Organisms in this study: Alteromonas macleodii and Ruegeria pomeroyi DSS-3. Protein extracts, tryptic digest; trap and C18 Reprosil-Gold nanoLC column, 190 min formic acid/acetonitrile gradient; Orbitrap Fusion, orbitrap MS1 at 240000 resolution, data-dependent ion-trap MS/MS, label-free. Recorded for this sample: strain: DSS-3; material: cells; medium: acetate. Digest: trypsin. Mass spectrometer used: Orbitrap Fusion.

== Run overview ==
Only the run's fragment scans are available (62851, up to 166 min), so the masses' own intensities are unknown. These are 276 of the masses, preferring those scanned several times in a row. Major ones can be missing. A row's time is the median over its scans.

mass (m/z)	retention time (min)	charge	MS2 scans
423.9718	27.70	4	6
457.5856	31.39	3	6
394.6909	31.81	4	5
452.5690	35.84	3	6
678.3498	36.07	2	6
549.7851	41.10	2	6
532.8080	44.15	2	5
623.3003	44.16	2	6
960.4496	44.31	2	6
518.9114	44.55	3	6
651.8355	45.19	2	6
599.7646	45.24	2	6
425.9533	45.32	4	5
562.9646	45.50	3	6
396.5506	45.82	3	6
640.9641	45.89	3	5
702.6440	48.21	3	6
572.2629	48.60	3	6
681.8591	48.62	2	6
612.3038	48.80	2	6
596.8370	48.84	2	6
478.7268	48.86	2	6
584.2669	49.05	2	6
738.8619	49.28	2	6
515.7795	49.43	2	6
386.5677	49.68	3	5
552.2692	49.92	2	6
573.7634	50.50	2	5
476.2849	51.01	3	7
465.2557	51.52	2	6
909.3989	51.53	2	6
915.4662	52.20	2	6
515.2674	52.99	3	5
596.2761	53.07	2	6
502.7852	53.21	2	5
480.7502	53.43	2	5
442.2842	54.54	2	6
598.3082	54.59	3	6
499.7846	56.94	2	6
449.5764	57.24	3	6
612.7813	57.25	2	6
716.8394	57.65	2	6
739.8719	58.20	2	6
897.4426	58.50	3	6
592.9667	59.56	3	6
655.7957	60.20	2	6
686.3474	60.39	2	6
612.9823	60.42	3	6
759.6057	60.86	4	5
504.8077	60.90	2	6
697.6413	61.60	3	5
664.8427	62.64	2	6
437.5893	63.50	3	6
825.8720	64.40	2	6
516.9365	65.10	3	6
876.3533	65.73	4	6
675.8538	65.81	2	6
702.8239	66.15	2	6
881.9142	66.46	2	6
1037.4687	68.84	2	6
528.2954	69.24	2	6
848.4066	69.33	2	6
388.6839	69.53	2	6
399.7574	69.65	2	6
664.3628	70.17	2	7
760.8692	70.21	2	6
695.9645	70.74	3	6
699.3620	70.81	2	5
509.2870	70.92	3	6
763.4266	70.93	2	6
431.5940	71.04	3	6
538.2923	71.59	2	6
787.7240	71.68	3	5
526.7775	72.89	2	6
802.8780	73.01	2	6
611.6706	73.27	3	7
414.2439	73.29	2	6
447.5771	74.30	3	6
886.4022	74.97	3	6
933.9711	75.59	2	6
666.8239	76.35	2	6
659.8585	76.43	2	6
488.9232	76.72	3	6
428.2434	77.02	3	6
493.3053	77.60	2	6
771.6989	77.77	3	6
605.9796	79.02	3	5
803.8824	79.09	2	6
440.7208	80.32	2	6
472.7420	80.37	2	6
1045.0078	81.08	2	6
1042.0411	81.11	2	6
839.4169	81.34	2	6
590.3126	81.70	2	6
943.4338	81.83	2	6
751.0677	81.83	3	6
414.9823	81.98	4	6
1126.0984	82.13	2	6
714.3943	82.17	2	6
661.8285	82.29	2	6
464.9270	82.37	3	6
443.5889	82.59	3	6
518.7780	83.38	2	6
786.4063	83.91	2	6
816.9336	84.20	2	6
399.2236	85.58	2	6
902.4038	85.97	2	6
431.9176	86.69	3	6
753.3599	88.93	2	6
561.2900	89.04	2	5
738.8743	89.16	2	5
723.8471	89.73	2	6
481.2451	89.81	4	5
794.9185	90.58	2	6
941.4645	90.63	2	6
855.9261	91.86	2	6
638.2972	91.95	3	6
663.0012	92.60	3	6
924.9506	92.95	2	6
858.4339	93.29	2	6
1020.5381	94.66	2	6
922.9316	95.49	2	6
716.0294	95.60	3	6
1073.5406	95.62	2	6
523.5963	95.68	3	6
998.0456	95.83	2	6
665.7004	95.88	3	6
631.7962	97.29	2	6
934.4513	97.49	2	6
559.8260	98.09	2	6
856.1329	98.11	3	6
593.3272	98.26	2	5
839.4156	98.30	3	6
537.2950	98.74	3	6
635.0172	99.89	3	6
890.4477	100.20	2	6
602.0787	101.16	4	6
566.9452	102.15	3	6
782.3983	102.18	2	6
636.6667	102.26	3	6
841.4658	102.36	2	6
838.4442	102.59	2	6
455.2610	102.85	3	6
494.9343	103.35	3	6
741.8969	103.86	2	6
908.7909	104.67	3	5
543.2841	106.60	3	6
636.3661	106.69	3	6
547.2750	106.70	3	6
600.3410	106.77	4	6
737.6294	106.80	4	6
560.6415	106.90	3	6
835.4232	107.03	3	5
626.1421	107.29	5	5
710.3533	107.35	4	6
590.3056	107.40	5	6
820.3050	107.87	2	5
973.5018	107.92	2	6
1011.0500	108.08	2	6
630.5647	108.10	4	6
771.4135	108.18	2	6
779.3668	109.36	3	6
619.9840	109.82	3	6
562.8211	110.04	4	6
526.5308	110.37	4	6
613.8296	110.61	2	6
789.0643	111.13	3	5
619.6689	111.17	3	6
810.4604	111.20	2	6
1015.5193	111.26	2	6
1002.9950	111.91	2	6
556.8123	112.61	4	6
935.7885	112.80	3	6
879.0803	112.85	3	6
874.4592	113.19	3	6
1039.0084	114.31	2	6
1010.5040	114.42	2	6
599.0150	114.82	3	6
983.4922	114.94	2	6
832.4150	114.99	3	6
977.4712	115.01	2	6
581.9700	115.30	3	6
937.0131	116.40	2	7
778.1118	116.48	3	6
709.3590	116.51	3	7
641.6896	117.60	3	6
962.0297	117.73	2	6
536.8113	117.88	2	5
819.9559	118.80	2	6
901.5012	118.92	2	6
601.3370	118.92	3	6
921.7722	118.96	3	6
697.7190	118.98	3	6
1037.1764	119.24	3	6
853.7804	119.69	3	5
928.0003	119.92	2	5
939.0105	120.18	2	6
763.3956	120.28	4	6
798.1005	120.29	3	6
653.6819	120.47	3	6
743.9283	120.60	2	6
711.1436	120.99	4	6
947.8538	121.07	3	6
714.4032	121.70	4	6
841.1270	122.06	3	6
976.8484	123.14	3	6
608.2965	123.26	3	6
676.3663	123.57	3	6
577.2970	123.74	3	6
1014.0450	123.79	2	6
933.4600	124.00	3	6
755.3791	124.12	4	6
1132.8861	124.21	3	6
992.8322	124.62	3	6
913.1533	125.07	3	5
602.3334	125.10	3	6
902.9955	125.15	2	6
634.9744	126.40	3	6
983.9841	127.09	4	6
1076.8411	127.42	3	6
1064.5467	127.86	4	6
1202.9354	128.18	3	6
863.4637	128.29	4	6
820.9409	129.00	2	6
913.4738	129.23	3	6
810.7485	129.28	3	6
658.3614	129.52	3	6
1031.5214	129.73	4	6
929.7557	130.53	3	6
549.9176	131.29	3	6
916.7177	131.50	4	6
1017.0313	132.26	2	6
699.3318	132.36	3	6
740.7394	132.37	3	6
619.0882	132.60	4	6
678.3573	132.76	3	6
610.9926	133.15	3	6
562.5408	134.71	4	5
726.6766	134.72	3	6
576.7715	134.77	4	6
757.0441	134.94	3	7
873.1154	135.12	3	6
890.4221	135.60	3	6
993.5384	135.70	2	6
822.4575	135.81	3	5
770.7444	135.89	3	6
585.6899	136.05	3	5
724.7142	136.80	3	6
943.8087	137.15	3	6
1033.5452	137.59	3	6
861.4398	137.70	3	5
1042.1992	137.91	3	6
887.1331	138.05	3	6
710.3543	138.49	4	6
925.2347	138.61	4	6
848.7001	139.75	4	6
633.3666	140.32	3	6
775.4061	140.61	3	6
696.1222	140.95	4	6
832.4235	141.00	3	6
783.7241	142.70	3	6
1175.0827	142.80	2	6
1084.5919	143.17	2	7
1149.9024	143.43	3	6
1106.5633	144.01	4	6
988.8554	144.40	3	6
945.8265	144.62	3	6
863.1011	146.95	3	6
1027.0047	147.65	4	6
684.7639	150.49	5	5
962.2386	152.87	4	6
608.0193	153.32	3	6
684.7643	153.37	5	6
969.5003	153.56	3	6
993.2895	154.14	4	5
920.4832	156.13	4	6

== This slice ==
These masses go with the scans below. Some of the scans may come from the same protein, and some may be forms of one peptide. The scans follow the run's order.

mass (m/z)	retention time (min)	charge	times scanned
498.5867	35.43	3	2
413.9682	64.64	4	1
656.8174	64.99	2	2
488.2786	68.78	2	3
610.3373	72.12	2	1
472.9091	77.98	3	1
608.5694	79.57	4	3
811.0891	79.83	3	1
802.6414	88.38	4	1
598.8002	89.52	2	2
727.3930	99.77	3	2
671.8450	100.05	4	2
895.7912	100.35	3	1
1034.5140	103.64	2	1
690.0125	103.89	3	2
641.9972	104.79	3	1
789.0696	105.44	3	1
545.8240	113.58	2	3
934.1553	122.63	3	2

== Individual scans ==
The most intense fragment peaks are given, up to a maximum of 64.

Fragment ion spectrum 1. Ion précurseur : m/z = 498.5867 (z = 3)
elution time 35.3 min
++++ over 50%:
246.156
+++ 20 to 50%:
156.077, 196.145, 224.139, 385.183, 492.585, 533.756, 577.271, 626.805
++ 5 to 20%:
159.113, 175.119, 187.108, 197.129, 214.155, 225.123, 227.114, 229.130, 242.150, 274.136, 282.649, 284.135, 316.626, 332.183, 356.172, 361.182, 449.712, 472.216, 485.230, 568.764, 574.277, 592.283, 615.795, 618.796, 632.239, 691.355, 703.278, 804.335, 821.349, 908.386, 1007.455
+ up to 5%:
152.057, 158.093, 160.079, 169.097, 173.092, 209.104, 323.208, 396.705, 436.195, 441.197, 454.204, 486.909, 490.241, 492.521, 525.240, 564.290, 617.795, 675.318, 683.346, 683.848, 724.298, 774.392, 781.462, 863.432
Labelled peaks:
* 175.119 = y1
* 246.156 = y2
* 361.182 = y3
* 449.712 = y7(2+)
* 485.230 = y8(2+)
* 533.756 = y9(2+)
* 577.271 = y10(2+)
* 385.183 = y10(3+)
* 626.805 = y11(2+)
* 683.346 = y12(2+)
* 242.150 = b2
* 158.093 = y1-17
* 229.130 = y2-17
* 441.197 = y7-17(2+)
* 525.240 = y9-17(2+)
* 568.764 = y10-17(2+)
* 617.795 = y11-18(2+)
* 224.139 = b2-18
* 225.123 = b2-17
* 323.208 = b3-18
* 615.795 = b11-18(2+)
* 214.155 = a2
* 492.585 = p-18(3+)
* 159.113 = internal-VS-28
* 169.097 = internal-PA
* 187.108 = internal-VS
* 209.104 = internal-AH
* 683.848 = y12(2+)+i
Rank 1: QLVSPAHERDDAR
Chance of being right: 99%
Could also be: none in contention
From: Elongation factor G (SPO3533, Q5LMN0)

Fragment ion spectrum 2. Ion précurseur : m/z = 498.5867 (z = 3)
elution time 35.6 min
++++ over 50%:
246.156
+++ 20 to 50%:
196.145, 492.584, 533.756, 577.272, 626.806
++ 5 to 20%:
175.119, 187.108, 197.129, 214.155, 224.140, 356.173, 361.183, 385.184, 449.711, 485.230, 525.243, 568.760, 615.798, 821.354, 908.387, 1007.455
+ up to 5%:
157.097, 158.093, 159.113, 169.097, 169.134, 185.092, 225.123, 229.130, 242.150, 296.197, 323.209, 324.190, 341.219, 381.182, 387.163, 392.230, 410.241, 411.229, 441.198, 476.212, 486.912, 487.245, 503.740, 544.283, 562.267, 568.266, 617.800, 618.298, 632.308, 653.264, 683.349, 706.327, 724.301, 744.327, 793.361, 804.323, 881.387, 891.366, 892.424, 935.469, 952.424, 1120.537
The same precursor as scan 1 and at about the same time. Recurring here: scan 1's y3, y7(2+), y8(2+), y9(2+), y10(2+), y10(3+), y11(2+) and y12(2+).
Labelled peaks:
* 175.119 = y1
* 246.156 = y2
* 361.183 = y3
* 476.212 = y4
* 632.308 = y5
* 381.182 = y6(2+)
* 449.711 = y7(2+)
* 485.230 = y8(2+)
* 533.756 = y9(2+)
* 577.272 = y10(2+)
* 385.184 = y10(3+)
* 626.806 = y11(2+)
* 683.349 = y12(2+)
* 242.150 = b2
* 341.219 = b3
* 158.093 = y1-17
* 229.130 = y2-17
* 744.327 = y6-17
* 881.387 = y7-17
* 441.198 = y7-17(2+)
* 952.424 = y8-17
* 525.243 = y9-17(2+)
* 568.266 = y10-18(2+)
* 568.760 = y10-17(2+)
* 617.800 = y11-18(2+)
* 618.298 = y11-17(2+)
* 224.140 = b2-18
* 225.123 = b2-17
* 323.209 = b3-18
* 324.190 = b3-17
* 410.241 = b4-18
* 615.798 = b11-18(2+)
* 214.155 = a2
* 492.584 = p-18(3+)
* 157.097 = internal-SP-28
* 159.113 = internal-VS-28
* 169.097 = internal-PA
* 185.092 = internal-SP
* 187.108 = internal-VS
* 387.163 = internal-RDD
* 706.327 = internal-PAHERD
Rank 1: QLVSPAHERDDAR
Chance of being right: 99%
Could also be: none in contention
From: Elongation factor G (SPO3533, Q5LMN0)

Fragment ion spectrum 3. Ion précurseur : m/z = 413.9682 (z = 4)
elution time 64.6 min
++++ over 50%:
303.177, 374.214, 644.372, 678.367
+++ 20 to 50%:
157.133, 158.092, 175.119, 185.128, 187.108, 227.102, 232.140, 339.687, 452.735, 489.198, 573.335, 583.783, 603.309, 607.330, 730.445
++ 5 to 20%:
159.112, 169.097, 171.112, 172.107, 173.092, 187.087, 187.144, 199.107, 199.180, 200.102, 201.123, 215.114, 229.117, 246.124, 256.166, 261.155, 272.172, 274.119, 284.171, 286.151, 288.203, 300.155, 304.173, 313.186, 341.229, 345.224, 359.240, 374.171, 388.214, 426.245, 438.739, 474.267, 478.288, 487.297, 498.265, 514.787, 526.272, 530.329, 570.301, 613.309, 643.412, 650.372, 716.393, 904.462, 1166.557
Labelled peaks:
* 175.119 = y1
* 232.140 = y2
* 303.177 = y3
* 374.214 = y4
* 487.297 = y5
* 185.128 = b2
* 341.229 = b3
* 478.288 = b4
* 607.330 = b5
* 678.367 = b6
* 339.687 = b6(2+)
* 388.214 = b7(2+)
* 904.462 = b8
* 452.735 = b8(2+)
* 526.272 = b9(2+)
* 1166.557 = b10
* 583.783 = b10(2+)
* 158.092 = y1-17
* 215.114 = y2-17
* 286.151 = y3-17
* 157.133 = a2
* 650.372 = a6
* 169.097 = internal-AP
* 199.107 = internal-PE-28
* 200.102 = internal-AAG
* 201.123 = internal-DI-28
* 227.102 = internal-PE
* 229.117 = internal-DI
* 256.166 = internal-IAA
* 300.155 = internal-DIA
* 313.186 = internal-IAAG
* 374.171 = internal-PEF
* 489.198 = internal-PEFD
Rank 1: ALRHEAPEFDIAAGR
Chance of being right: 99%
Could also be: none in contention
From: Elongation factor G (SPO3533, Q5LMN0)

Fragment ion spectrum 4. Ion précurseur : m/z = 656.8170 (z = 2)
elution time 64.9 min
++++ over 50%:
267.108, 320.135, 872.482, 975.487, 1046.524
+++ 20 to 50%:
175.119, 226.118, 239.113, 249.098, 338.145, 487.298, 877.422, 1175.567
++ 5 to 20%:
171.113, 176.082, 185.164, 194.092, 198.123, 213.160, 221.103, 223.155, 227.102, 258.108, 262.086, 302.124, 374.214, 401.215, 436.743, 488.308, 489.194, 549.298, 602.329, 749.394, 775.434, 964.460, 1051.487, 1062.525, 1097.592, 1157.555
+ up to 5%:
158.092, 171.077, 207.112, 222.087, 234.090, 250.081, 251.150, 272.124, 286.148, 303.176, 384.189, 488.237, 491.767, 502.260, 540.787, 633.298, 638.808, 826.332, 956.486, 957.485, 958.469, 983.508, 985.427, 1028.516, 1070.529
Compared with scan 3, the neutral mass is about 340.22 Da lighter. Recurring here: that scan's y1, y3, y4 and y5. Shifted by that mass: that scan's b5 to 267.108 (b2 here), b6 to 338.145 (b3 here), b10 to 826.332 (b7 here).
Labelled peaks:
* 175.119 = y1
* 303.176 = y3
* 374.214 = y4
* 487.298 = y5
* 602.329 = y6
* 749.394 = y7
* 975.487 = y9
* 1046.524 = y10
* 1175.567 = y11
* 267.108 = b2
* 338.145 = b3
* 826.332 = b7
* 158.092 = y1-17
* 286.148 = y3-17
* 957.485 = y9-18
* 958.469 = y9-17
* 1028.516 = y10-18
* 1157.555 = y11-18
* 249.098 = b2-18
* 320.135 = b3-18
* 239.113 = a2
* 227.102 = internal-PE
* 489.194 = internal-PEFD
Rank 1: HEAPEFDIAAGR
Chance of being right: 99%
Could also be: none in contention
From: Elongation factor G (SPO3533, Q5LMN0)

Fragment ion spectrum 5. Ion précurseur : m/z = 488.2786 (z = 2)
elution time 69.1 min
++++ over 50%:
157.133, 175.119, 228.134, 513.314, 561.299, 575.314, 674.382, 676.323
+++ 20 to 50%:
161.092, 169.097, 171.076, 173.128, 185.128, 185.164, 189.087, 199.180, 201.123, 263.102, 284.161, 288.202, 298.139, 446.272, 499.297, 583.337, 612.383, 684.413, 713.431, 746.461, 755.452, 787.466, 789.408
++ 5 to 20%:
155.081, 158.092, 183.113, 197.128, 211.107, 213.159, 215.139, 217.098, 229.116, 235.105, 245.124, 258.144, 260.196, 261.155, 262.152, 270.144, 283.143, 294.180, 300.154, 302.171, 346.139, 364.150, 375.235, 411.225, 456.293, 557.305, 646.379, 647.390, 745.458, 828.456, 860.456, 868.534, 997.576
Labelled peaks:
* 175.119 = y1
* 262.152 = y2
* 375.235 = y3
* 446.272 = y4
* 575.314 = y5
* 674.382 = y6
* 787.466 = y7
* 189.087 = b2
* 302.171 = b3
* 158.092 = y1-17
* 245.124 = y2-17
* 557.305 = y5-18
* 171.076 = b2-18
* 284.161 = b3-18
* 161.092 = a2
* 300.154 = internal-VEA
Rank 1: STLVEAISR
Chance of being right: 99%
Could also be: none in contention
From: Elongation factor G (SPO3533, Q5LMN0)
Likely co-fragmented peptide: LSVPAELAGKPVQR, charge 3, m/z 488.96; its peaks: b2 201.123, y4 499.297, y6 684.413, y7 755.452, y8 868.534, y9 997.576

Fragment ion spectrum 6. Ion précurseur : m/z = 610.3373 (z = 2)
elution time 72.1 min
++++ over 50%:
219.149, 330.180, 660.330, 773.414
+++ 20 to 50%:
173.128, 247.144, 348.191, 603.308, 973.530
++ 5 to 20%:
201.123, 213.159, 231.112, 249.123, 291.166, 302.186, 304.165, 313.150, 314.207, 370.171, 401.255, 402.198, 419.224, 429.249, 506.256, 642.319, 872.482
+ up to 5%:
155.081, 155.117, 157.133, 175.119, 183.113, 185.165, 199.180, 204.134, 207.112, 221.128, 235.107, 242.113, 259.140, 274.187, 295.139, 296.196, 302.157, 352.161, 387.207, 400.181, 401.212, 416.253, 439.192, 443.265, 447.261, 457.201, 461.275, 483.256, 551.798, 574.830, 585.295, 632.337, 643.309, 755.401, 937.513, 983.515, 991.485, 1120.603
Labelled peaks:
* 204.134 = y2
* 291.166 = y3
* 419.224 = y4
* 506.256 = y5
* 603.308 = y6
* 302.157 = y6(2+)
* 660.330 = y7
* 773.414 = y8
* 387.207 = y8(2+)
* 872.482 = y9
* 973.530 = y10
* 1120.603 = y11
* 247.144 = b2
* 348.191 = b3
* 447.261 = b4
* 401.212 = y4-18
* 402.198 = y4-17
* 585.295 = y6-18
* 642.319 = y7-18
* 643.309 = y7-17
* 755.401 = y8-18
* 551.798 = y11-18(2+)
* 330.180 = b3-18
* 429.249 = b4-18
* 219.149 = a2
* 155.081 = internal-GP
* 173.128 = internal-TV-28
* 183.113 = internal-TV-18
* 185.165 = internal-VL-28
* 201.123 = internal-TV
* 213.159 = internal-VL
* 221.128 = internal-FT-28
* 231.112 = internal-FT-18
* 242.113 = internal-GPS
* 249.123 = internal-FT
* 295.139 = internal-PSQ-18
* 296.196 = internal-TVL-18
* 313.150 = internal-PSQ
* 314.207 = internal-TVL
* 370.171 = internal-GPSQ
* 400.181 = internal-PSQS
* 457.201 = internal-PSQSG
* 461.275 = internal-FTVL
Rank 1: VFTVLGPSQSGK
Chance of being right: 99%
Could also be: none in contention
From: Elongation factor G (SPO3533, Q5LMN0)

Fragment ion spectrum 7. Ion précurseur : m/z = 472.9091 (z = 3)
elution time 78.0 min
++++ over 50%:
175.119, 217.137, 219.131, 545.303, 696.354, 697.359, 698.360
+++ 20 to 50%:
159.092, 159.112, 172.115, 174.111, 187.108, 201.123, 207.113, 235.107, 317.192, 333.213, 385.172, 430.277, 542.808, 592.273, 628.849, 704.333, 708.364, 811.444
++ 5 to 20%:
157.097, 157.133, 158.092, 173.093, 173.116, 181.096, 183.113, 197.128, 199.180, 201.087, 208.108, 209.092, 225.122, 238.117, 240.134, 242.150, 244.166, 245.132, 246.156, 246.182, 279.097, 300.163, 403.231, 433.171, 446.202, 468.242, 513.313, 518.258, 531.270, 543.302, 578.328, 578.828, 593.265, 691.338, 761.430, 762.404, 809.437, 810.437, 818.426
Labelled peaks:
* 175.119 = y1
* 246.156 = y2
* 317.192 = y3
* 430.277 = y4
* 545.303 = y5
* 708.364 = y6
* 158.092 = y1-17
* 300.163 = y3-17
* 208.108 = b2-18
* 209.092 = b2-17
* 592.273 = b6-18
* 691.338 = b7-18
* 385.172 = internal-PSAE
Rank 1: QPPSAEVYDLAAR
Chance of being right: 99%
Could also be: none in contention
From: Elongation factor G (SPO3533, Q5LMN0)

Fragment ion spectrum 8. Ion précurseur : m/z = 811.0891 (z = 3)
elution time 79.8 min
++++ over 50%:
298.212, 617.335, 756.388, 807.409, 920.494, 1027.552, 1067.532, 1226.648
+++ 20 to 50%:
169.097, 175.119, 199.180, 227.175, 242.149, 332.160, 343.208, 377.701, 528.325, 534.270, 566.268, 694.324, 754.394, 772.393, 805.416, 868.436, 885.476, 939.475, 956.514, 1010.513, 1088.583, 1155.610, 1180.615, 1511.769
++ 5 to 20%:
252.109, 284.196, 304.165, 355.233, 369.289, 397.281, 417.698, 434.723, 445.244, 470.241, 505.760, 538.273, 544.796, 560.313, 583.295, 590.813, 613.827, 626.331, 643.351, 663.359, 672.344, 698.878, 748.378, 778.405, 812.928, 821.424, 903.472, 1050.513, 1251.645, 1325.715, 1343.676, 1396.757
Labelled peaks:
* 175.119 = y1
* 560.313 = y5
* 617.335 = y6
* 754.394 = y7
* 377.701 = y7(2+)
* 868.436 = y8
* 434.723 = y8(2+)
* 939.475 = y9
* 470.241 = y9(2+)
* 1010.513 = y10
* 505.760 = y10(2+)
* 1067.532 = y11
* 534.270 = y11(2+)
* 1180.615 = y12
* 590.813 = y12(2+)
* 1343.676 = y13
* 672.344 = y13(2+)
* 1511.769 = y15
* 756.388 = y15(2+)
* 812.928 = y16(2+)
* 566.268 = b5
* 694.324 = b6
* 807.409 = b7
* 920.494 = b8
* 1088.583 = b10
* 544.796 = b10(2+)
* 1251.645 = b11
* 626.331 = b11(2+)
* 1050.513 = y11-17
* 169.097 = b2-18
* 903.472 = b8-17
* 538.273 = a5
* 805.416 = p-17(3+)
* 242.149 = internal-QL
* 252.109 = internal-NH
* 332.160 = internal-PAY
* 355.233 = internal-QLI
* 445.244 = internal-IPAY
Rank 1: VSQNHQLIPAYLGAANHGNGLTR
Chance of being right: 99%
Could also be: none in contention
From: Elongation factor G (SPO3533, Q5LMN0)
Likely co-fragmented peptide: LLAVAQAALEDGKPAR, charge 2, m/z 811.96; its peaks: b2 227.175, b3 298.212, y3 343.208, b4 397.281, y5 528.325, y6 643.351, y7 772.393, y8 885.476, y9 956.514, y10 1027.552, y11 1155.610, y12 1226.648, y13 1325.715, y14 1396.757

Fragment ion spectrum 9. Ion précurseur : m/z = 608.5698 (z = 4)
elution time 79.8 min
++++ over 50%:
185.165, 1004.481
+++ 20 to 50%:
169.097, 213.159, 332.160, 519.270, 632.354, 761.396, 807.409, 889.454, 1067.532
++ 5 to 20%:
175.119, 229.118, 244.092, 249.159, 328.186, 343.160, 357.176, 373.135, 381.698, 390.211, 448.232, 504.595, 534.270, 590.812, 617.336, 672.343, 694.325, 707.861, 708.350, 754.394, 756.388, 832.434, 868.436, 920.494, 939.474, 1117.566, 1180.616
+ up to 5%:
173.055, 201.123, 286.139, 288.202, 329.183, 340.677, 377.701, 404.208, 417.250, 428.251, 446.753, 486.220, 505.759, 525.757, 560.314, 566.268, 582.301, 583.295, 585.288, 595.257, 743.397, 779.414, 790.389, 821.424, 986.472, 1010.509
The same neutral mass as scan 8, in a different charge state and at about the same time. Shared peaks include scan 8's y10, y10(2+), y11, y11(2+), y12, y12(2+), y13(2+) and y15(2+).
Labelled peaks:
* 175.119 = y1
* 560.314 = y5
* 617.336 = y6
* 754.394 = y7
* 377.701 = y7(2+)
* 868.436 = y8
* 939.474 = y9
* 1010.509 = y10
* 505.759 = y10(2+)
* 1067.532 = y11
* 534.270 = y11(2+)
* 1180.616 = y12
* 590.812 = y12(2+)
* 672.343 = y13(2+)
* 707.861 = y14(2+)
* 756.388 = y15(2+)
* 504.595 = y15(3+)
* 566.268 = b5
* 694.325 = b6
* 807.409 = b7
* 404.208 = b7(2+)
* 920.494 = b8
* 525.757 = y11-17(2+)
* 582.301 = y12-17(2+)
* 169.097 = b2-18
* 790.389 = b7-17
* 779.414 = a7
* 332.160 = internal-PAY
Rank 1: VSQNHQLIPAYLGAANHGNGLTR
Chance of being right: 99%
Could also be: none in contention
From: Elongation factor G (SPO3533, Q5LMN0)
Likely co-fragmented peptide: VLDGAEIAC[Carbamidomethyl]IR, charge 2, m/z 608.82; its peaks: b2 213.159, y2 288.202, b3 328.186, y3 448.232, y4 519.270, b6 585.288, y5 632.354, y6 761.396, y7 832.434, y8 889.454, y9 1004.481, y10 1117.566

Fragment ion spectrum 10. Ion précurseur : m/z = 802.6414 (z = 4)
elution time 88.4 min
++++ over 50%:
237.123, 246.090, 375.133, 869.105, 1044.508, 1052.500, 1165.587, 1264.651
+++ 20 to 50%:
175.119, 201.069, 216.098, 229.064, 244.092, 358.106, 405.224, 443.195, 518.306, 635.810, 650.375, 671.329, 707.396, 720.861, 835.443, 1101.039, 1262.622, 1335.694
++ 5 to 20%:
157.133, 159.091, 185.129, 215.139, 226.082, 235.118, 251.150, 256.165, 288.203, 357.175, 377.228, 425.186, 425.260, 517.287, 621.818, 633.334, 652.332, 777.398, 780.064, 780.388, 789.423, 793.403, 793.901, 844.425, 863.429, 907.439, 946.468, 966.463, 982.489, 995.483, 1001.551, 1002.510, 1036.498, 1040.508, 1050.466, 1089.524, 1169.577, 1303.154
Labelled peaks:
* 175.119 = y1
* 288.203 = y2
* 425.260 = y3
* 650.375 = y5
* 707.396 = y6
* 835.443 = y7
* 995.483 = y8
* 1052.500 = y9
* 1165.587 = y10
* 1264.651 = y11
* 1335.694 = y12
* 844.425 = y16(2+)
* 966.463 = y18(2+)
* 1044.508 = y20(2+)
* 1101.039 = y21(2+)
* 1169.577 = y22(2+)
* 1303.154 = y25(2+)
* 869.105 = y25(3+)
* 907.439 = y26(3+)
* 246.090 = b2
* 375.133 = b3
* 229.064 = b2-17
* 358.106 = b3-17
* 216.098 = internal-GTG
* 226.082 = internal-NE-18
* 244.092 = internal-NE
* 251.150 = internal-LH
* 357.175 = internal-NEI
* 405.224 = internal-PGLH
* 518.306 = internal-PGLHL
Rank 1: MNEIDPGLHLGVDEGTGHAVLGC[Carbamidomethyl]QGPQHLR
Chance of being right: 99%
Could also be: none in contention
From: Elongation factor G (SPO3533, Q5LMN0)

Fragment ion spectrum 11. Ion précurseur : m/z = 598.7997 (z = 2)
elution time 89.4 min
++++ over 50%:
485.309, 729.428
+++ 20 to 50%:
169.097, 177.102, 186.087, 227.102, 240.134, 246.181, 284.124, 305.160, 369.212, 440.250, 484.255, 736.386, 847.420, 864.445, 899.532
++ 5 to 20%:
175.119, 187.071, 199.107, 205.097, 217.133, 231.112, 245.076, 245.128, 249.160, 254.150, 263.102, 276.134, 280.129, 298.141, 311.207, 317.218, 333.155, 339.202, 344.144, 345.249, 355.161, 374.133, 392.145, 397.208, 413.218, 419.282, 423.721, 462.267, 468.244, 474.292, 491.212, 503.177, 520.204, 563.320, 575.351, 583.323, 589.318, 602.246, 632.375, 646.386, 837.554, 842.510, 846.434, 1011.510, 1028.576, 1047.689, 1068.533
Labelled peaks:
* 246.181 = y2
* 345.249 = y3
* 474.292 = y4
* 589.318 = y5
* 736.386 = y6
* 864.445 = y7
* 1011.510 = y8
* 1068.533 = y9
* 186.087 = b3
* 333.155 = b4
* 846.434 = y7-18
* 847.420 = y7-17
* 423.721 = y7-18(2+)
* 305.160 = a4
* 276.134 = internal-AGF
* 344.144 = internal-DEV
* 374.133 = internal-FDE-18
* 392.145 = internal-FDE
* 491.212 = internal-FDEV
* 520.204 = internal-QFDE
Rank 1: GAGFQFDEVVK
Chance of being right: 99%
Could also be: none in contention
From: Elongation factor G (SPO3533, Q5LMN0)
Likely co-fragmented peptide: APEGLPFPAAVK, charge 2, m/z 598.84; its peaks: b2 169.097, b3 298.141, y3 317.218, b4 355.161, b5 468.244, y5 485.309, y6 632.375, y7 729.428, y8 842.510, y9 899.532, y10 1028.576

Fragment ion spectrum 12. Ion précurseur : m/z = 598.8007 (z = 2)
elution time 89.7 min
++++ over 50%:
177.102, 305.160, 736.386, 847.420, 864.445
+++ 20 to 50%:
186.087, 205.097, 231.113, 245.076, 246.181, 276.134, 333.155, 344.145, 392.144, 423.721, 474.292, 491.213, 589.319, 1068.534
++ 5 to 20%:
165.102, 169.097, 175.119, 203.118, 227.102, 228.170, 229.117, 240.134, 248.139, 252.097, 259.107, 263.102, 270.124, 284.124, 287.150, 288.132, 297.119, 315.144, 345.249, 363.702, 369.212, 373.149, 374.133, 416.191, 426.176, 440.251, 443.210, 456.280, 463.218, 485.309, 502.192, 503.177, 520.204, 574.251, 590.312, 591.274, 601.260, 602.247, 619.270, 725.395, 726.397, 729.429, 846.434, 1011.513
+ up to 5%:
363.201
Same precursor as scan 11 and at about the same time. Recurring here: that scan's y2, y3, y4, y5, y6, y7, y8 and y9.
Labelled peaks:
* 246.181 = y2
* 345.249 = y3
* 474.292 = y4
* 589.319 = y5
* 736.386 = y6
* 864.445 = y7
* 1011.513 = y8
* 1068.534 = y9
* 186.087 = b3
* 333.155 = b4
* 228.170 = y2-18
* 456.280 = y4-18
* 846.434 = y7-18
* 847.420 = y7-17
* 423.721 = y7-18(2+)
* 315.144 = b4-18
* 305.160 = a4
* 177.102 = internal-GF-28
* 205.097 = internal-GF
* 229.117 = internal-EV
* 245.076 = internal-DE
* 248.139 = internal-FQ-28
* 263.102 = internal-FD
* 276.134 = internal-FQ
* 344.145 = internal-DEV
* 374.133 = internal-FDE-18
* 392.144 = internal-FDE
* 443.210 = internal-DEVV
* 491.213 = internal-FDEV
* 520.204 = internal-QFDE
Rank 1: GAGFQFDEVVK
Chance of being right: 99%
Could also be: none in contention
From: Elongation factor G (SPO3533, Q5LMN0)

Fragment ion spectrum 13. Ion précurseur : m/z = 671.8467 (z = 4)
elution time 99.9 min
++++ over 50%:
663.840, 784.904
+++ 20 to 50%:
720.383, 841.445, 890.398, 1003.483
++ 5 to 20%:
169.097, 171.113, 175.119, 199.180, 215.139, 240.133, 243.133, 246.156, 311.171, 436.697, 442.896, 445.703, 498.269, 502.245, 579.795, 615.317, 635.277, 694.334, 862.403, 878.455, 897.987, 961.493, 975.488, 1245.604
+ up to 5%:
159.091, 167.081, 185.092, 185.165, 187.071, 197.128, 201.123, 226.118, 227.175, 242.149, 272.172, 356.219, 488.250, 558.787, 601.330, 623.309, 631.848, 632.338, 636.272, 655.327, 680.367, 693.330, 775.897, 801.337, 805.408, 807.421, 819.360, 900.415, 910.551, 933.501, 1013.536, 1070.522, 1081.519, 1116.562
Labelled peaks:
* 175.119 = y1
* 246.156 = y2
* 579.795 = y10(2+)
* 615.317 = y11(2+)
* 663.840 = y12(2+)
* 442.896 = y12(3+)
* 720.383 = y13(2+)
* 784.904 = y14(2+)
* 841.445 = y15(2+)
* 897.987 = y16(2+)
* 933.501 = y17(2+)
* 635.277 = b5
* 819.360 = b7
* 890.398 = b8
* 445.703 = b8(2+)
* 1003.483 = b9
* 502.245 = b9(2+)
* 1116.562 = b10
* 558.787 = b10(2+)
* 1245.604 = b11
* 623.309 = b11(2+)
* 900.415 = y7-17
* 1070.522 = y9-17
* 655.327 = y12-17(2+)
* 775.897 = y14-18(2+)
* 436.697 = b8-18(2+)
* 862.403 = a8
* 975.488 = a9
* 167.081 = internal-PS-18
* 169.097 = internal-PA
* 171.113 = internal-AV
* 185.092 = internal-PS
* 187.071 = internal-EG
* 199.180 = internal-LI-28
* 215.139 = internal-IE-28
* 227.175 = internal-LI
* 240.133 = internal-PAA
* 242.149 = internal-AAV
* 243.133 = internal-IE
* 311.171 = internal-PAAA
* 356.219 = internal-LIE
Rank 1: YREGEPSALIELPAAAVEREQEAR
Chance of being right: 90%
Could also be: none in contention
From: Elongation factor G (SPO3533, Q5LMN0)

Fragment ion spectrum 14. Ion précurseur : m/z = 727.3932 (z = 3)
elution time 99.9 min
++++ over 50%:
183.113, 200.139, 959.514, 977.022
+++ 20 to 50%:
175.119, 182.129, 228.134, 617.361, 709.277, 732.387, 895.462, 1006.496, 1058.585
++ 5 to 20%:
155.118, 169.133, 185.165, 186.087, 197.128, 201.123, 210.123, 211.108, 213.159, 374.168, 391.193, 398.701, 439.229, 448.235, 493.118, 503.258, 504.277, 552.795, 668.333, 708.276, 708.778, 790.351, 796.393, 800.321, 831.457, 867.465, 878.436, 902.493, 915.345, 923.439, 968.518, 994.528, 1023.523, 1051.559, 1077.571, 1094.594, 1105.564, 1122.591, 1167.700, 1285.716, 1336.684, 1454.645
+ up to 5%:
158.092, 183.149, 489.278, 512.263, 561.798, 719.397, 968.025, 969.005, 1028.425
Labelled peaks:
* 175.119 = y1
* 391.193 = y3
* 504.277 = y4
* 617.361 = y5
* 732.387 = y6
* 831.457 = y7
* 902.493 = y8
* 959.514 = y9
* 1058.585 = y10
* 1285.716 = y12
* 977.022 = y18(2+)
* 228.134 = b2
* 895.462 = b8
* 448.235 = b8(2+)
* 1023.523 = b9
* 512.263 = b9(2+)
* 1122.591 = b10
* 561.798 = b10(2+)
* 158.092 = y1-17
* 374.168 = y3-17
* 968.025 = y18-18(2+)
* 968.518 = y18-17(2+)
* 210.123 = b2-18
* 211.108 = b2-17
* 878.436 = b8-17
* 439.229 = b8-18(2+)
* 1006.496 = b9-17
* 503.258 = b9-18(2+)
* 1105.564 = b10-17
* 552.795 = b10-18(2+)
* 994.528 = b19-18(2+)
* 200.139 = a2
* 867.465 = a8
* 1094.594 = a10
* 169.133 = internal-VP-28
* 183.113 = internal-IS-18
* 197.128 = internal-VP
* 201.123 = internal-IS
* 668.333 = internal-PIREGD
Rank 1: QVPIREGDQVVGAVDLISER
Chance of being right: 99%
Could also be: none in contention
From: Elongation factor G (SPO3533, Q5LMN0)

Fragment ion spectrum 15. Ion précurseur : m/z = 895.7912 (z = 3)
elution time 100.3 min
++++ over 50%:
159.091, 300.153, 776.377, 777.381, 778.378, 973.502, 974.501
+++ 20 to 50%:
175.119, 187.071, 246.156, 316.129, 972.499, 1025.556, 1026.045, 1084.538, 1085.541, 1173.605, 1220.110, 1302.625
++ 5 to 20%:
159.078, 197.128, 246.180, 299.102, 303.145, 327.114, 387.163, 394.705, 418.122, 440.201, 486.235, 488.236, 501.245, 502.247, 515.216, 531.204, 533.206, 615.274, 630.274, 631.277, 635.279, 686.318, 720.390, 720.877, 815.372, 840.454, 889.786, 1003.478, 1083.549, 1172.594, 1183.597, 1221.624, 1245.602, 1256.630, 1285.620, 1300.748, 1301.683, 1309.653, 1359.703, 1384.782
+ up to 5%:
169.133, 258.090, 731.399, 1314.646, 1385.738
Labelled peaks:
* 175.119 = y1
* 246.156 = y2
* 394.705 = y6(2+)
* 720.390 = y13(2+)
* 1025.556 = y19(2+)
* 635.279 = b5
* 1003.478 = b9
* 502.247 = b9(2+)
* 1245.602 = b11
* 1220.110 = b22(2+)
* 486.235 = y4-17
* 615.274 = y5-17
* 1309.653 = y12-17
* 303.145 = b2-17
* 889.786 = p-17(3+)
* 300.153 = internal-AVE
Rank 1: YREGEPSALIELPAAAVEREQEAR isolated at M+1
Chance of being right: 90%
Could also be: none in contention
From: Elongation factor G (SPO3533, Q5LMN0)

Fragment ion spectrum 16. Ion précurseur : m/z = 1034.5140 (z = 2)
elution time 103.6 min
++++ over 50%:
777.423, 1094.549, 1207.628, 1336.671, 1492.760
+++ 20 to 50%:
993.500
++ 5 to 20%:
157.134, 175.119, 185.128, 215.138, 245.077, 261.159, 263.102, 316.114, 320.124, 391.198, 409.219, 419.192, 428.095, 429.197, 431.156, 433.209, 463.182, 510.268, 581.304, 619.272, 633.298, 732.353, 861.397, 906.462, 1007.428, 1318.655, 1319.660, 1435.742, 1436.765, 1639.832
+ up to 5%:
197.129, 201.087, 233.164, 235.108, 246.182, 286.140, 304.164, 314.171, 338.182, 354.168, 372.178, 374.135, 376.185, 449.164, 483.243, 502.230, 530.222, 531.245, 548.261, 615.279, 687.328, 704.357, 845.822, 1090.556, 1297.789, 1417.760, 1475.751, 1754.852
Labelled peaks:
* 175.119 = y1
* 338.182 = y2
* 409.219 = y3
* 510.268 = y4
* 581.304 = y5
* 777.423 = y7
* 906.462 = y8
* 993.500 = y9
* 1094.549 = y10
* 1207.628 = y11
* 1336.671 = y12
* 1435.742 = y13
* 1492.760 = y14
* 1639.832 = y15
* 1754.852 = y16
* 185.128 = b2
* 314.171 = b3
* 429.197 = b4
* 732.353 = b7
* 861.397 = b8
* 1318.655 = y12-18
* 615.279 = b6-18
* 157.134 = a2
* 704.357 = a7
* 197.129 = internal-PV
* 201.087 = internal-AE
* 215.138 = internal-IT
* 235.108 = internal-AY
* 245.077 = internal-ED
* 263.102 = internal-DF
* 286.140 = internal-GVE
* 304.164 = internal-FGV
* 316.114 = internal-AED
* 320.124 = internal-DFG
* 419.192 = internal-DFGV
* 433.209 = internal-FGVE
* 449.164 = internal-EDFG
* 463.182 = internal-AEDF
* 1319.660 = y12-18+i
Rank 1: LAEDFGVEITSEPVATAYR
Chance of being right: 99%
Could also be: none in contention
From: Elongation factor G (SPO3533, Q5LMN0)

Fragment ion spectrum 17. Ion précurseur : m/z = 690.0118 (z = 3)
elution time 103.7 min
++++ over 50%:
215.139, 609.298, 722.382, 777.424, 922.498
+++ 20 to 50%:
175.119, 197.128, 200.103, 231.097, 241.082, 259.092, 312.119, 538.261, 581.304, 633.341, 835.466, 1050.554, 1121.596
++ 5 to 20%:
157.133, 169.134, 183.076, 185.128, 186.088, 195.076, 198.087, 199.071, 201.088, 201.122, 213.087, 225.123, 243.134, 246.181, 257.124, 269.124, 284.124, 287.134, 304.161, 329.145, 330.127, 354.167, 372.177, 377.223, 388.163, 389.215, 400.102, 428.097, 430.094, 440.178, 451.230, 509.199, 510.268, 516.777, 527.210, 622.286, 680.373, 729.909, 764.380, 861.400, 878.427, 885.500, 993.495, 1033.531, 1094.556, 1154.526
The same neutral mass as scan 16, in a different charge state and at about the same time. The peaks in common include that scan's b2, b8, y1, y4, y5, y7, y9 and y10.
Labelled peaks:
* 175.119 = y1
* 510.268 = y4
* 581.304 = y5
* 680.373 = y6
* 777.424 = y7
* 389.215 = y7(2+)
* 993.495 = y9
* 1094.556 = y10
* 185.128 = b2
* 861.400 = b8
* 157.133 = a2
Rank 1: LAEDFGVEITSEPVATAYR
Chance of being right: 90%
Could also be: none in contention
From: Elongation factor G (SPO3533, Q5LMN0)

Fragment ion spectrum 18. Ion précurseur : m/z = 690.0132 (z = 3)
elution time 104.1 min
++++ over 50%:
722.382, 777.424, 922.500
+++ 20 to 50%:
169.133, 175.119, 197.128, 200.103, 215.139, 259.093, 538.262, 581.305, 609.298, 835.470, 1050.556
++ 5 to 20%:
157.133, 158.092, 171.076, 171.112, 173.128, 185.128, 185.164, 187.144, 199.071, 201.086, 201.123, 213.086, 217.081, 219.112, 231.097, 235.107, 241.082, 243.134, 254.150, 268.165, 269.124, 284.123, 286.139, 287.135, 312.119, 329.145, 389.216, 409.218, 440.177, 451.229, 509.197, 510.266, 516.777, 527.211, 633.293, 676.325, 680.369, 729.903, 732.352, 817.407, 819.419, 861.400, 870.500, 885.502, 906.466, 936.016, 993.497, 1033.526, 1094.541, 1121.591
The same precursor as scan 17 and at about the same time. The peaks in common include that scan's y1, y4, y5, y6, y7, y7(2+), y9 and y10.
Labelled peaks:
* 175.119 = y1
* 409.218 = y3
* 510.266 = y4
* 581.305 = y5
* 680.369 = y6
* 777.424 = y7
* 389.216 = y7(2+)
* 906.466 = y8
* 993.497 = y9
* 1094.541 = y10
* 185.128 = b2
* 633.293 = b6
* 732.352 = b7
* 861.400 = b8
* 158.092 = y1-17
* 157.133 = a2
* 268.165 = internal-PVA
* 286.139 = internal-GVE
Rank 1: LAEDFGVEITSEPVATAYR
Chance of being right: 99%
Could also be: none in contention
From: Elongation factor G (SPO3533, Q5LMN0)

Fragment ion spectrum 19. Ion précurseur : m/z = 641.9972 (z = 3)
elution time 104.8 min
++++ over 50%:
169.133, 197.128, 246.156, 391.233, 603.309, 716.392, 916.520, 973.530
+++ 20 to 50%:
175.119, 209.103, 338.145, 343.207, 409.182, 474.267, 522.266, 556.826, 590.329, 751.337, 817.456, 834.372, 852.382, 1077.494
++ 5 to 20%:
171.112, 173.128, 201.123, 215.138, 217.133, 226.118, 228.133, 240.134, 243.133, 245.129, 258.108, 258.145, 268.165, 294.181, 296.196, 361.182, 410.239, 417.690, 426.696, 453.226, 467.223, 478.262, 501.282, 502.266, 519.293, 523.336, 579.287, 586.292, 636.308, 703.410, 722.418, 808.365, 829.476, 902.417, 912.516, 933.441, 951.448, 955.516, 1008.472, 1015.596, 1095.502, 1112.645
Labelled peaks:
* 175.119 = y1
* 246.156 = y2
* 361.182 = y3
* 474.267 = y4
* 603.309 = y5
* 716.392 = y6
* 829.476 = y7
* 973.530 = y9
* 209.103 = b2
* 338.145 = b3
* 409.182 = b4
* 522.266 = b5
* 579.287 = b6
* 636.308 = b7
* 751.337 = b8
* 852.382 = b9
* 426.696 = b9(2+)
* 951.448 = b10
* 1008.472 = b11
* 1095.502 = b12
* 955.516 = y9-18
* 478.262 = y9-18(2+)
* 834.372 = b9-18
* 417.690 = b9-18(2+)
* 933.441 = b10-18
* 467.223 = b10-18(2+)
* 1077.494 = b12-18
* 173.128 = internal-TV-28
* 201.123 = internal-TV
* 215.138 = internal-LE-28
* 228.133 = internal-LGG
* 240.134 = internal-TVG-18
* 243.133 = internal-LE
* 258.145 = internal-TVG
Rank 1: AHEALGGDTVGSLLELDAR
Chance of being right: 99%
Could also be: none in contention
From: Elongation factor G (SPO3533, Q5LMN0)
Likely co-fragmented peptide: GLPVVNIAQPFK, charge 2, m/z 641.88; its peaks: b2 171.112, b3 268.165, y2 294.181, y3 391.233, y4 519.293, y5 590.329, y6 703.410, y7 817.456, y8 916.520, y9 1015.596, y10 1112.645

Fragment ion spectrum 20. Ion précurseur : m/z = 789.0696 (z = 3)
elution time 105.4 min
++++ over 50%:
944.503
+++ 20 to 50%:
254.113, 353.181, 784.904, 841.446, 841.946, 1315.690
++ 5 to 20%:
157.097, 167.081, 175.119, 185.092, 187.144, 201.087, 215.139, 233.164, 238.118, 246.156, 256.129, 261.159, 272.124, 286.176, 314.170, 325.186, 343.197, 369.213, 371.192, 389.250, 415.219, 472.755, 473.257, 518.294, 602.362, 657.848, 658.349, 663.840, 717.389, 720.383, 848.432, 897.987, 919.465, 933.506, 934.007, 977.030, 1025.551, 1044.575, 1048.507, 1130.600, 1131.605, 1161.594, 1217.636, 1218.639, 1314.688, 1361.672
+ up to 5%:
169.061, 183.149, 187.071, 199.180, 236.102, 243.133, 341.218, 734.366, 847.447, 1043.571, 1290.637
Compared with scan 13, the neutral mass is about 319.17 Da lighter. Recurring here: that scan's y1, y2, y12(2+), y13(2+), y14(2+), y15(2+), y16(2+) and y17(2+).
Labelled peaks:
* 175.119 = y1
* 246.156 = y2
* 663.840 = y12(2+)
* 720.383 = y13(2+)
* 784.904 = y14(2+)
* 841.446 = y15(2+)
* 897.987 = y16(2+)
* 933.506 = y17(2+)
* 977.030 = y18(2+)
* 1025.551 = y19(2+)
* 187.071 = b2
* 169.061 = b2-18
* 841.946 = y15(2+)+i
* 934.007 = y17(2+)+i
Rank 1: EGEPSALIELPAAAVEREQEAR
Chance of being right: 99%
Could also be: none in contention
From: Elongation factor G (SPO3533, Q5LMN0)
Likely co-fragmented peptide: LFPSSVPLTDELTR, charge 2, m/z 787.92; its peaks: b2 261.159, y3 389.250, y4 518.294, y6 734.366, y7 847.447, y8 944.503, y9 1043.571, y10 1130.600, y11 1217.636, y12 1314.688

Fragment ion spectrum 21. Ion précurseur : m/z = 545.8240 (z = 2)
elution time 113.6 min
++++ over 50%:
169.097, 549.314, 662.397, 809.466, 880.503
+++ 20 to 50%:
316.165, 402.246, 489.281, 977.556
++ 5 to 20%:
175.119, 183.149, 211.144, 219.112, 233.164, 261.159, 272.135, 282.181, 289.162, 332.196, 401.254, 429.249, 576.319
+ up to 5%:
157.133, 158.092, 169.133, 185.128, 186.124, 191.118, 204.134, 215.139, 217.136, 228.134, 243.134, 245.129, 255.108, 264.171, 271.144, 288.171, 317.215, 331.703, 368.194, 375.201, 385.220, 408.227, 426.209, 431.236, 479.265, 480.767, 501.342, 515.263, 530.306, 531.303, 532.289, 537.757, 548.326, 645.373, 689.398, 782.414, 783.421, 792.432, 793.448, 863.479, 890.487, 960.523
Labelled peaks:
* 175.119 = y1
* 289.162 = y2
* 402.246 = y3
* 549.314 = y4
* 662.397 = y5
* 331.703 = y5(2+)
* 809.466 = y6
* 880.503 = y7
* 977.556 = y8
* 489.281 = y8(2+)
* 211.144 = b2
* 282.181 = b3
* 429.249 = b4
* 689.398 = b6
* 158.092 = y1-17
* 272.135 = y2-17
* 385.220 = y3-17
* 531.303 = y4-18
* 532.289 = y4-17
* 645.373 = y5-17
* 792.432 = y6-17
* 863.479 = y7-17
* 960.523 = y8-17
* 480.767 = y8-17(2+)
* 264.171 = b3-18
* 183.149 = a2
* 401.254 = a4
* 169.097 = internal-PA
* 191.118 = internal-AF-28
* 219.112 = internal-AF
* 228.134 = internal-IN
* 233.164 = internal-FL-28
* 261.159 = internal-FL
* 316.165 = internal-PAF
* 332.196 = internal-AFL
* 375.201 = internal-FIN
* 408.227 = internal-FLF
* 479.265 = internal-AFLF
* 576.319 = internal-PAFLF
Rank 1: IPAFLFINR
Chance of being right: 99%
Could also be: none in contention
From: Elongation factor G (SPO3533, Q5LMN0)

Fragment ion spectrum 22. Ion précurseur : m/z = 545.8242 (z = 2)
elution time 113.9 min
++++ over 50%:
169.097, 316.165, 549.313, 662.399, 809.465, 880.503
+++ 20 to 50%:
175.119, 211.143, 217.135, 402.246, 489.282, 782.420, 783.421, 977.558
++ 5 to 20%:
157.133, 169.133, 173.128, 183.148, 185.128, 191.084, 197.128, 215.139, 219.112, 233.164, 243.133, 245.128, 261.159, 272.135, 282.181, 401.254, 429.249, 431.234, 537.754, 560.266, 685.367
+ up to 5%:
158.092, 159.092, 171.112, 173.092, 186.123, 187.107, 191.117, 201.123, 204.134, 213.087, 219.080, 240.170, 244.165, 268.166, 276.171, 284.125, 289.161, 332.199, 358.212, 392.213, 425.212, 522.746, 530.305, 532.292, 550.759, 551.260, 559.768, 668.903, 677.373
The same precursor as scan 21 and at about the same time. Recurring here: that scan's y2, y3, y4, y5, y6, y7, y8 and y8(2+).
Labelled peaks:
* 175.119 = y1
* 289.161 = y2
* 402.246 = y3
* 549.313 = y4
* 662.399 = y5
* 809.465 = y6
* 880.503 = y7
* 977.558 = y8
* 489.282 = y8(2+)
* 211.143 = b2
* 282.181 = b3
* 429.249 = b4
* 158.092 = y1-17
* 272.135 = y2-17
* 532.292 = y4-17
* 183.148 = a2
* 401.254 = a4
* 169.097 = internal-PA
* 191.117 = internal-AF-28
* 219.112 = internal-AF
* 233.164 = internal-FL-28
* 261.159 = internal-FL
* 316.165 = internal-PAF
* 332.199 = internal-AFL
Rank 1: IPAFLFINR
Chance of being right: 99%
Could also be: none in contention
From: Elongation factor G (SPO3533, Q5LMN0)

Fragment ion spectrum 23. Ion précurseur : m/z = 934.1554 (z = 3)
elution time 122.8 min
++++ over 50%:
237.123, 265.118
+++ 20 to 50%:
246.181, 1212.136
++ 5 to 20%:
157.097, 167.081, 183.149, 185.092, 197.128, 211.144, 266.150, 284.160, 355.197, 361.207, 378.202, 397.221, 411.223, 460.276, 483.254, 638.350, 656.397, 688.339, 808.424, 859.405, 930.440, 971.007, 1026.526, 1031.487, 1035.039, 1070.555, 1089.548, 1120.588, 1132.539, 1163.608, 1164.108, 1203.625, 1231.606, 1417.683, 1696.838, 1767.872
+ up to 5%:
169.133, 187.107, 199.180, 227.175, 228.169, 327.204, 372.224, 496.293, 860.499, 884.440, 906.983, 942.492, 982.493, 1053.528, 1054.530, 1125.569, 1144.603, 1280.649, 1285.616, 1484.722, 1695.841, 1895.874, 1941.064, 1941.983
Labelled peaks:
* 246.181 = y2
* 361.207 = y3
* 460.276 = y4
* 656.397 = y6
* 860.499 = y8
* 906.983 = y17(2+)
* 942.492 = y18(2+)
* 1035.039 = y20(2+)
* 1070.555 = y21(2+)
* 1163.608 = y23(2+)
* 1212.136 = y24(2+)
* 808.424 = y24(3+)
* 265.118 = b2
* 378.202 = b3
* 228.169 = y2-18
* 1026.526 = y20-17(2+)
* 1203.625 = y24-17(2+)
* 1484.722 = b15-17
* 237.123 = a2
* 157.097 = internal-PS-28
* 167.081 = internal-PS-18
* 169.133 = internal-PV-28
* 183.149 = internal-IP-28
* 185.092 = internal-PS
* 187.107 = internal-SV
* 197.128 = internal-PV
* 211.144 = internal-IP
* 266.150 = internal-PSV-18
* 284.160 = internal-PSV
* 355.197 = internal-PSVA
* 411.223 = internal-PVVD
* 483.254 = internal-PSVAQ
* 1164.108 = y23(2+)+i
Rank 1: TYIPSVAQGAEEALARGPEGFPVVDVK
Chance of being right: 90%
Could also be: none in contention
From: Elongation factor G (SPO3533, Q5LMN0)

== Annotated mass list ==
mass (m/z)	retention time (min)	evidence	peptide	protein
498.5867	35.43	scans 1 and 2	QLVSPAHERDDAR	Elongation factor G (Q5LMN0)
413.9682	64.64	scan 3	ALRHEAPEFDIAAGR	Elongation factor G (Q5LMN0)
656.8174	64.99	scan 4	HEAPEFDIAAGR	Elongation factor G (Q5LMN0)
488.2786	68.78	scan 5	STLVEAISR	Elongation factor G (Q5LMN0)
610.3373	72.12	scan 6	VFTVLGPSQSGK	Elongation factor G (Q5LMN0)
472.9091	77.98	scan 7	QPPSAEVYDLAAR	Elongation factor G (Q5LMN0)
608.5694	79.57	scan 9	VSQNHQLIPAYLGAANHGNGLTR	Elongation factor G (Q5LMN0)
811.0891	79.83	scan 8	VSQNHQLIPAYLGAANHGNGLTR	Elongation factor G (Q5LMN0)
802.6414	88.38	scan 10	MNEIDPGLHLGVDEGTGHAVLGC[Carbamidomethyl]QGPQHLR	Elongation factor G (Q5LMN0)
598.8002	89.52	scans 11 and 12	GAGFQFDEVVK	Elongation factor G (Q5LMN0)
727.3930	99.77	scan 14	QVPIREGDQVVGAVDLISER	Elongation factor G (Q5LMN0)
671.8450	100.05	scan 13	YREGEPSALIELPAAAVEREQEAR	Elongation factor G (Q5LMN0)
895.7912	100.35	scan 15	YREGEPSALIELPAAAVEREQEAR isolated at M+1	Elongation factor G (Q5LMN0)
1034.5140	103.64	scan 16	LAEDFGVEITSEPVATAYR	Elongation factor G (Q5LMN0)
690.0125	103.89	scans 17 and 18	LAEDFGVEITSEPVATAYR	Elongation factor G (Q5LMN0)
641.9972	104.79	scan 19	AHEALGGDTVGSLLELDAR	Elongation factor G (Q5LMN0)
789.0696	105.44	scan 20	EGEPSALIELPAAAVEREQEAR	Elongation factor G (Q5LMN0)
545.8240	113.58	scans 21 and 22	IPAFLFINR	Elongation factor G (Q5LMN0)
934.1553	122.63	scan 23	TYIPSVAQGAEEALARGPEGFPVVDVK	Elongation factor G (Q5LMN0)

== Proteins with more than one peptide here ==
- Scans 1, 2, 3, 4, 5, 6, 7, 8, 9, 10, 11, 12, 13, 14, 15, 16, 17, 18, 19, 20, 21, 22 and 23: 16 peptides of Elongation factor G (SPO3533, Q5LMN0). These scans cover residues 29-49, 126-134, 161-180, 184-207, 230-265, 269-283, 318-336, 383-395, 403-432, 438-456, 492-502 and 509-535 of its 668 residues.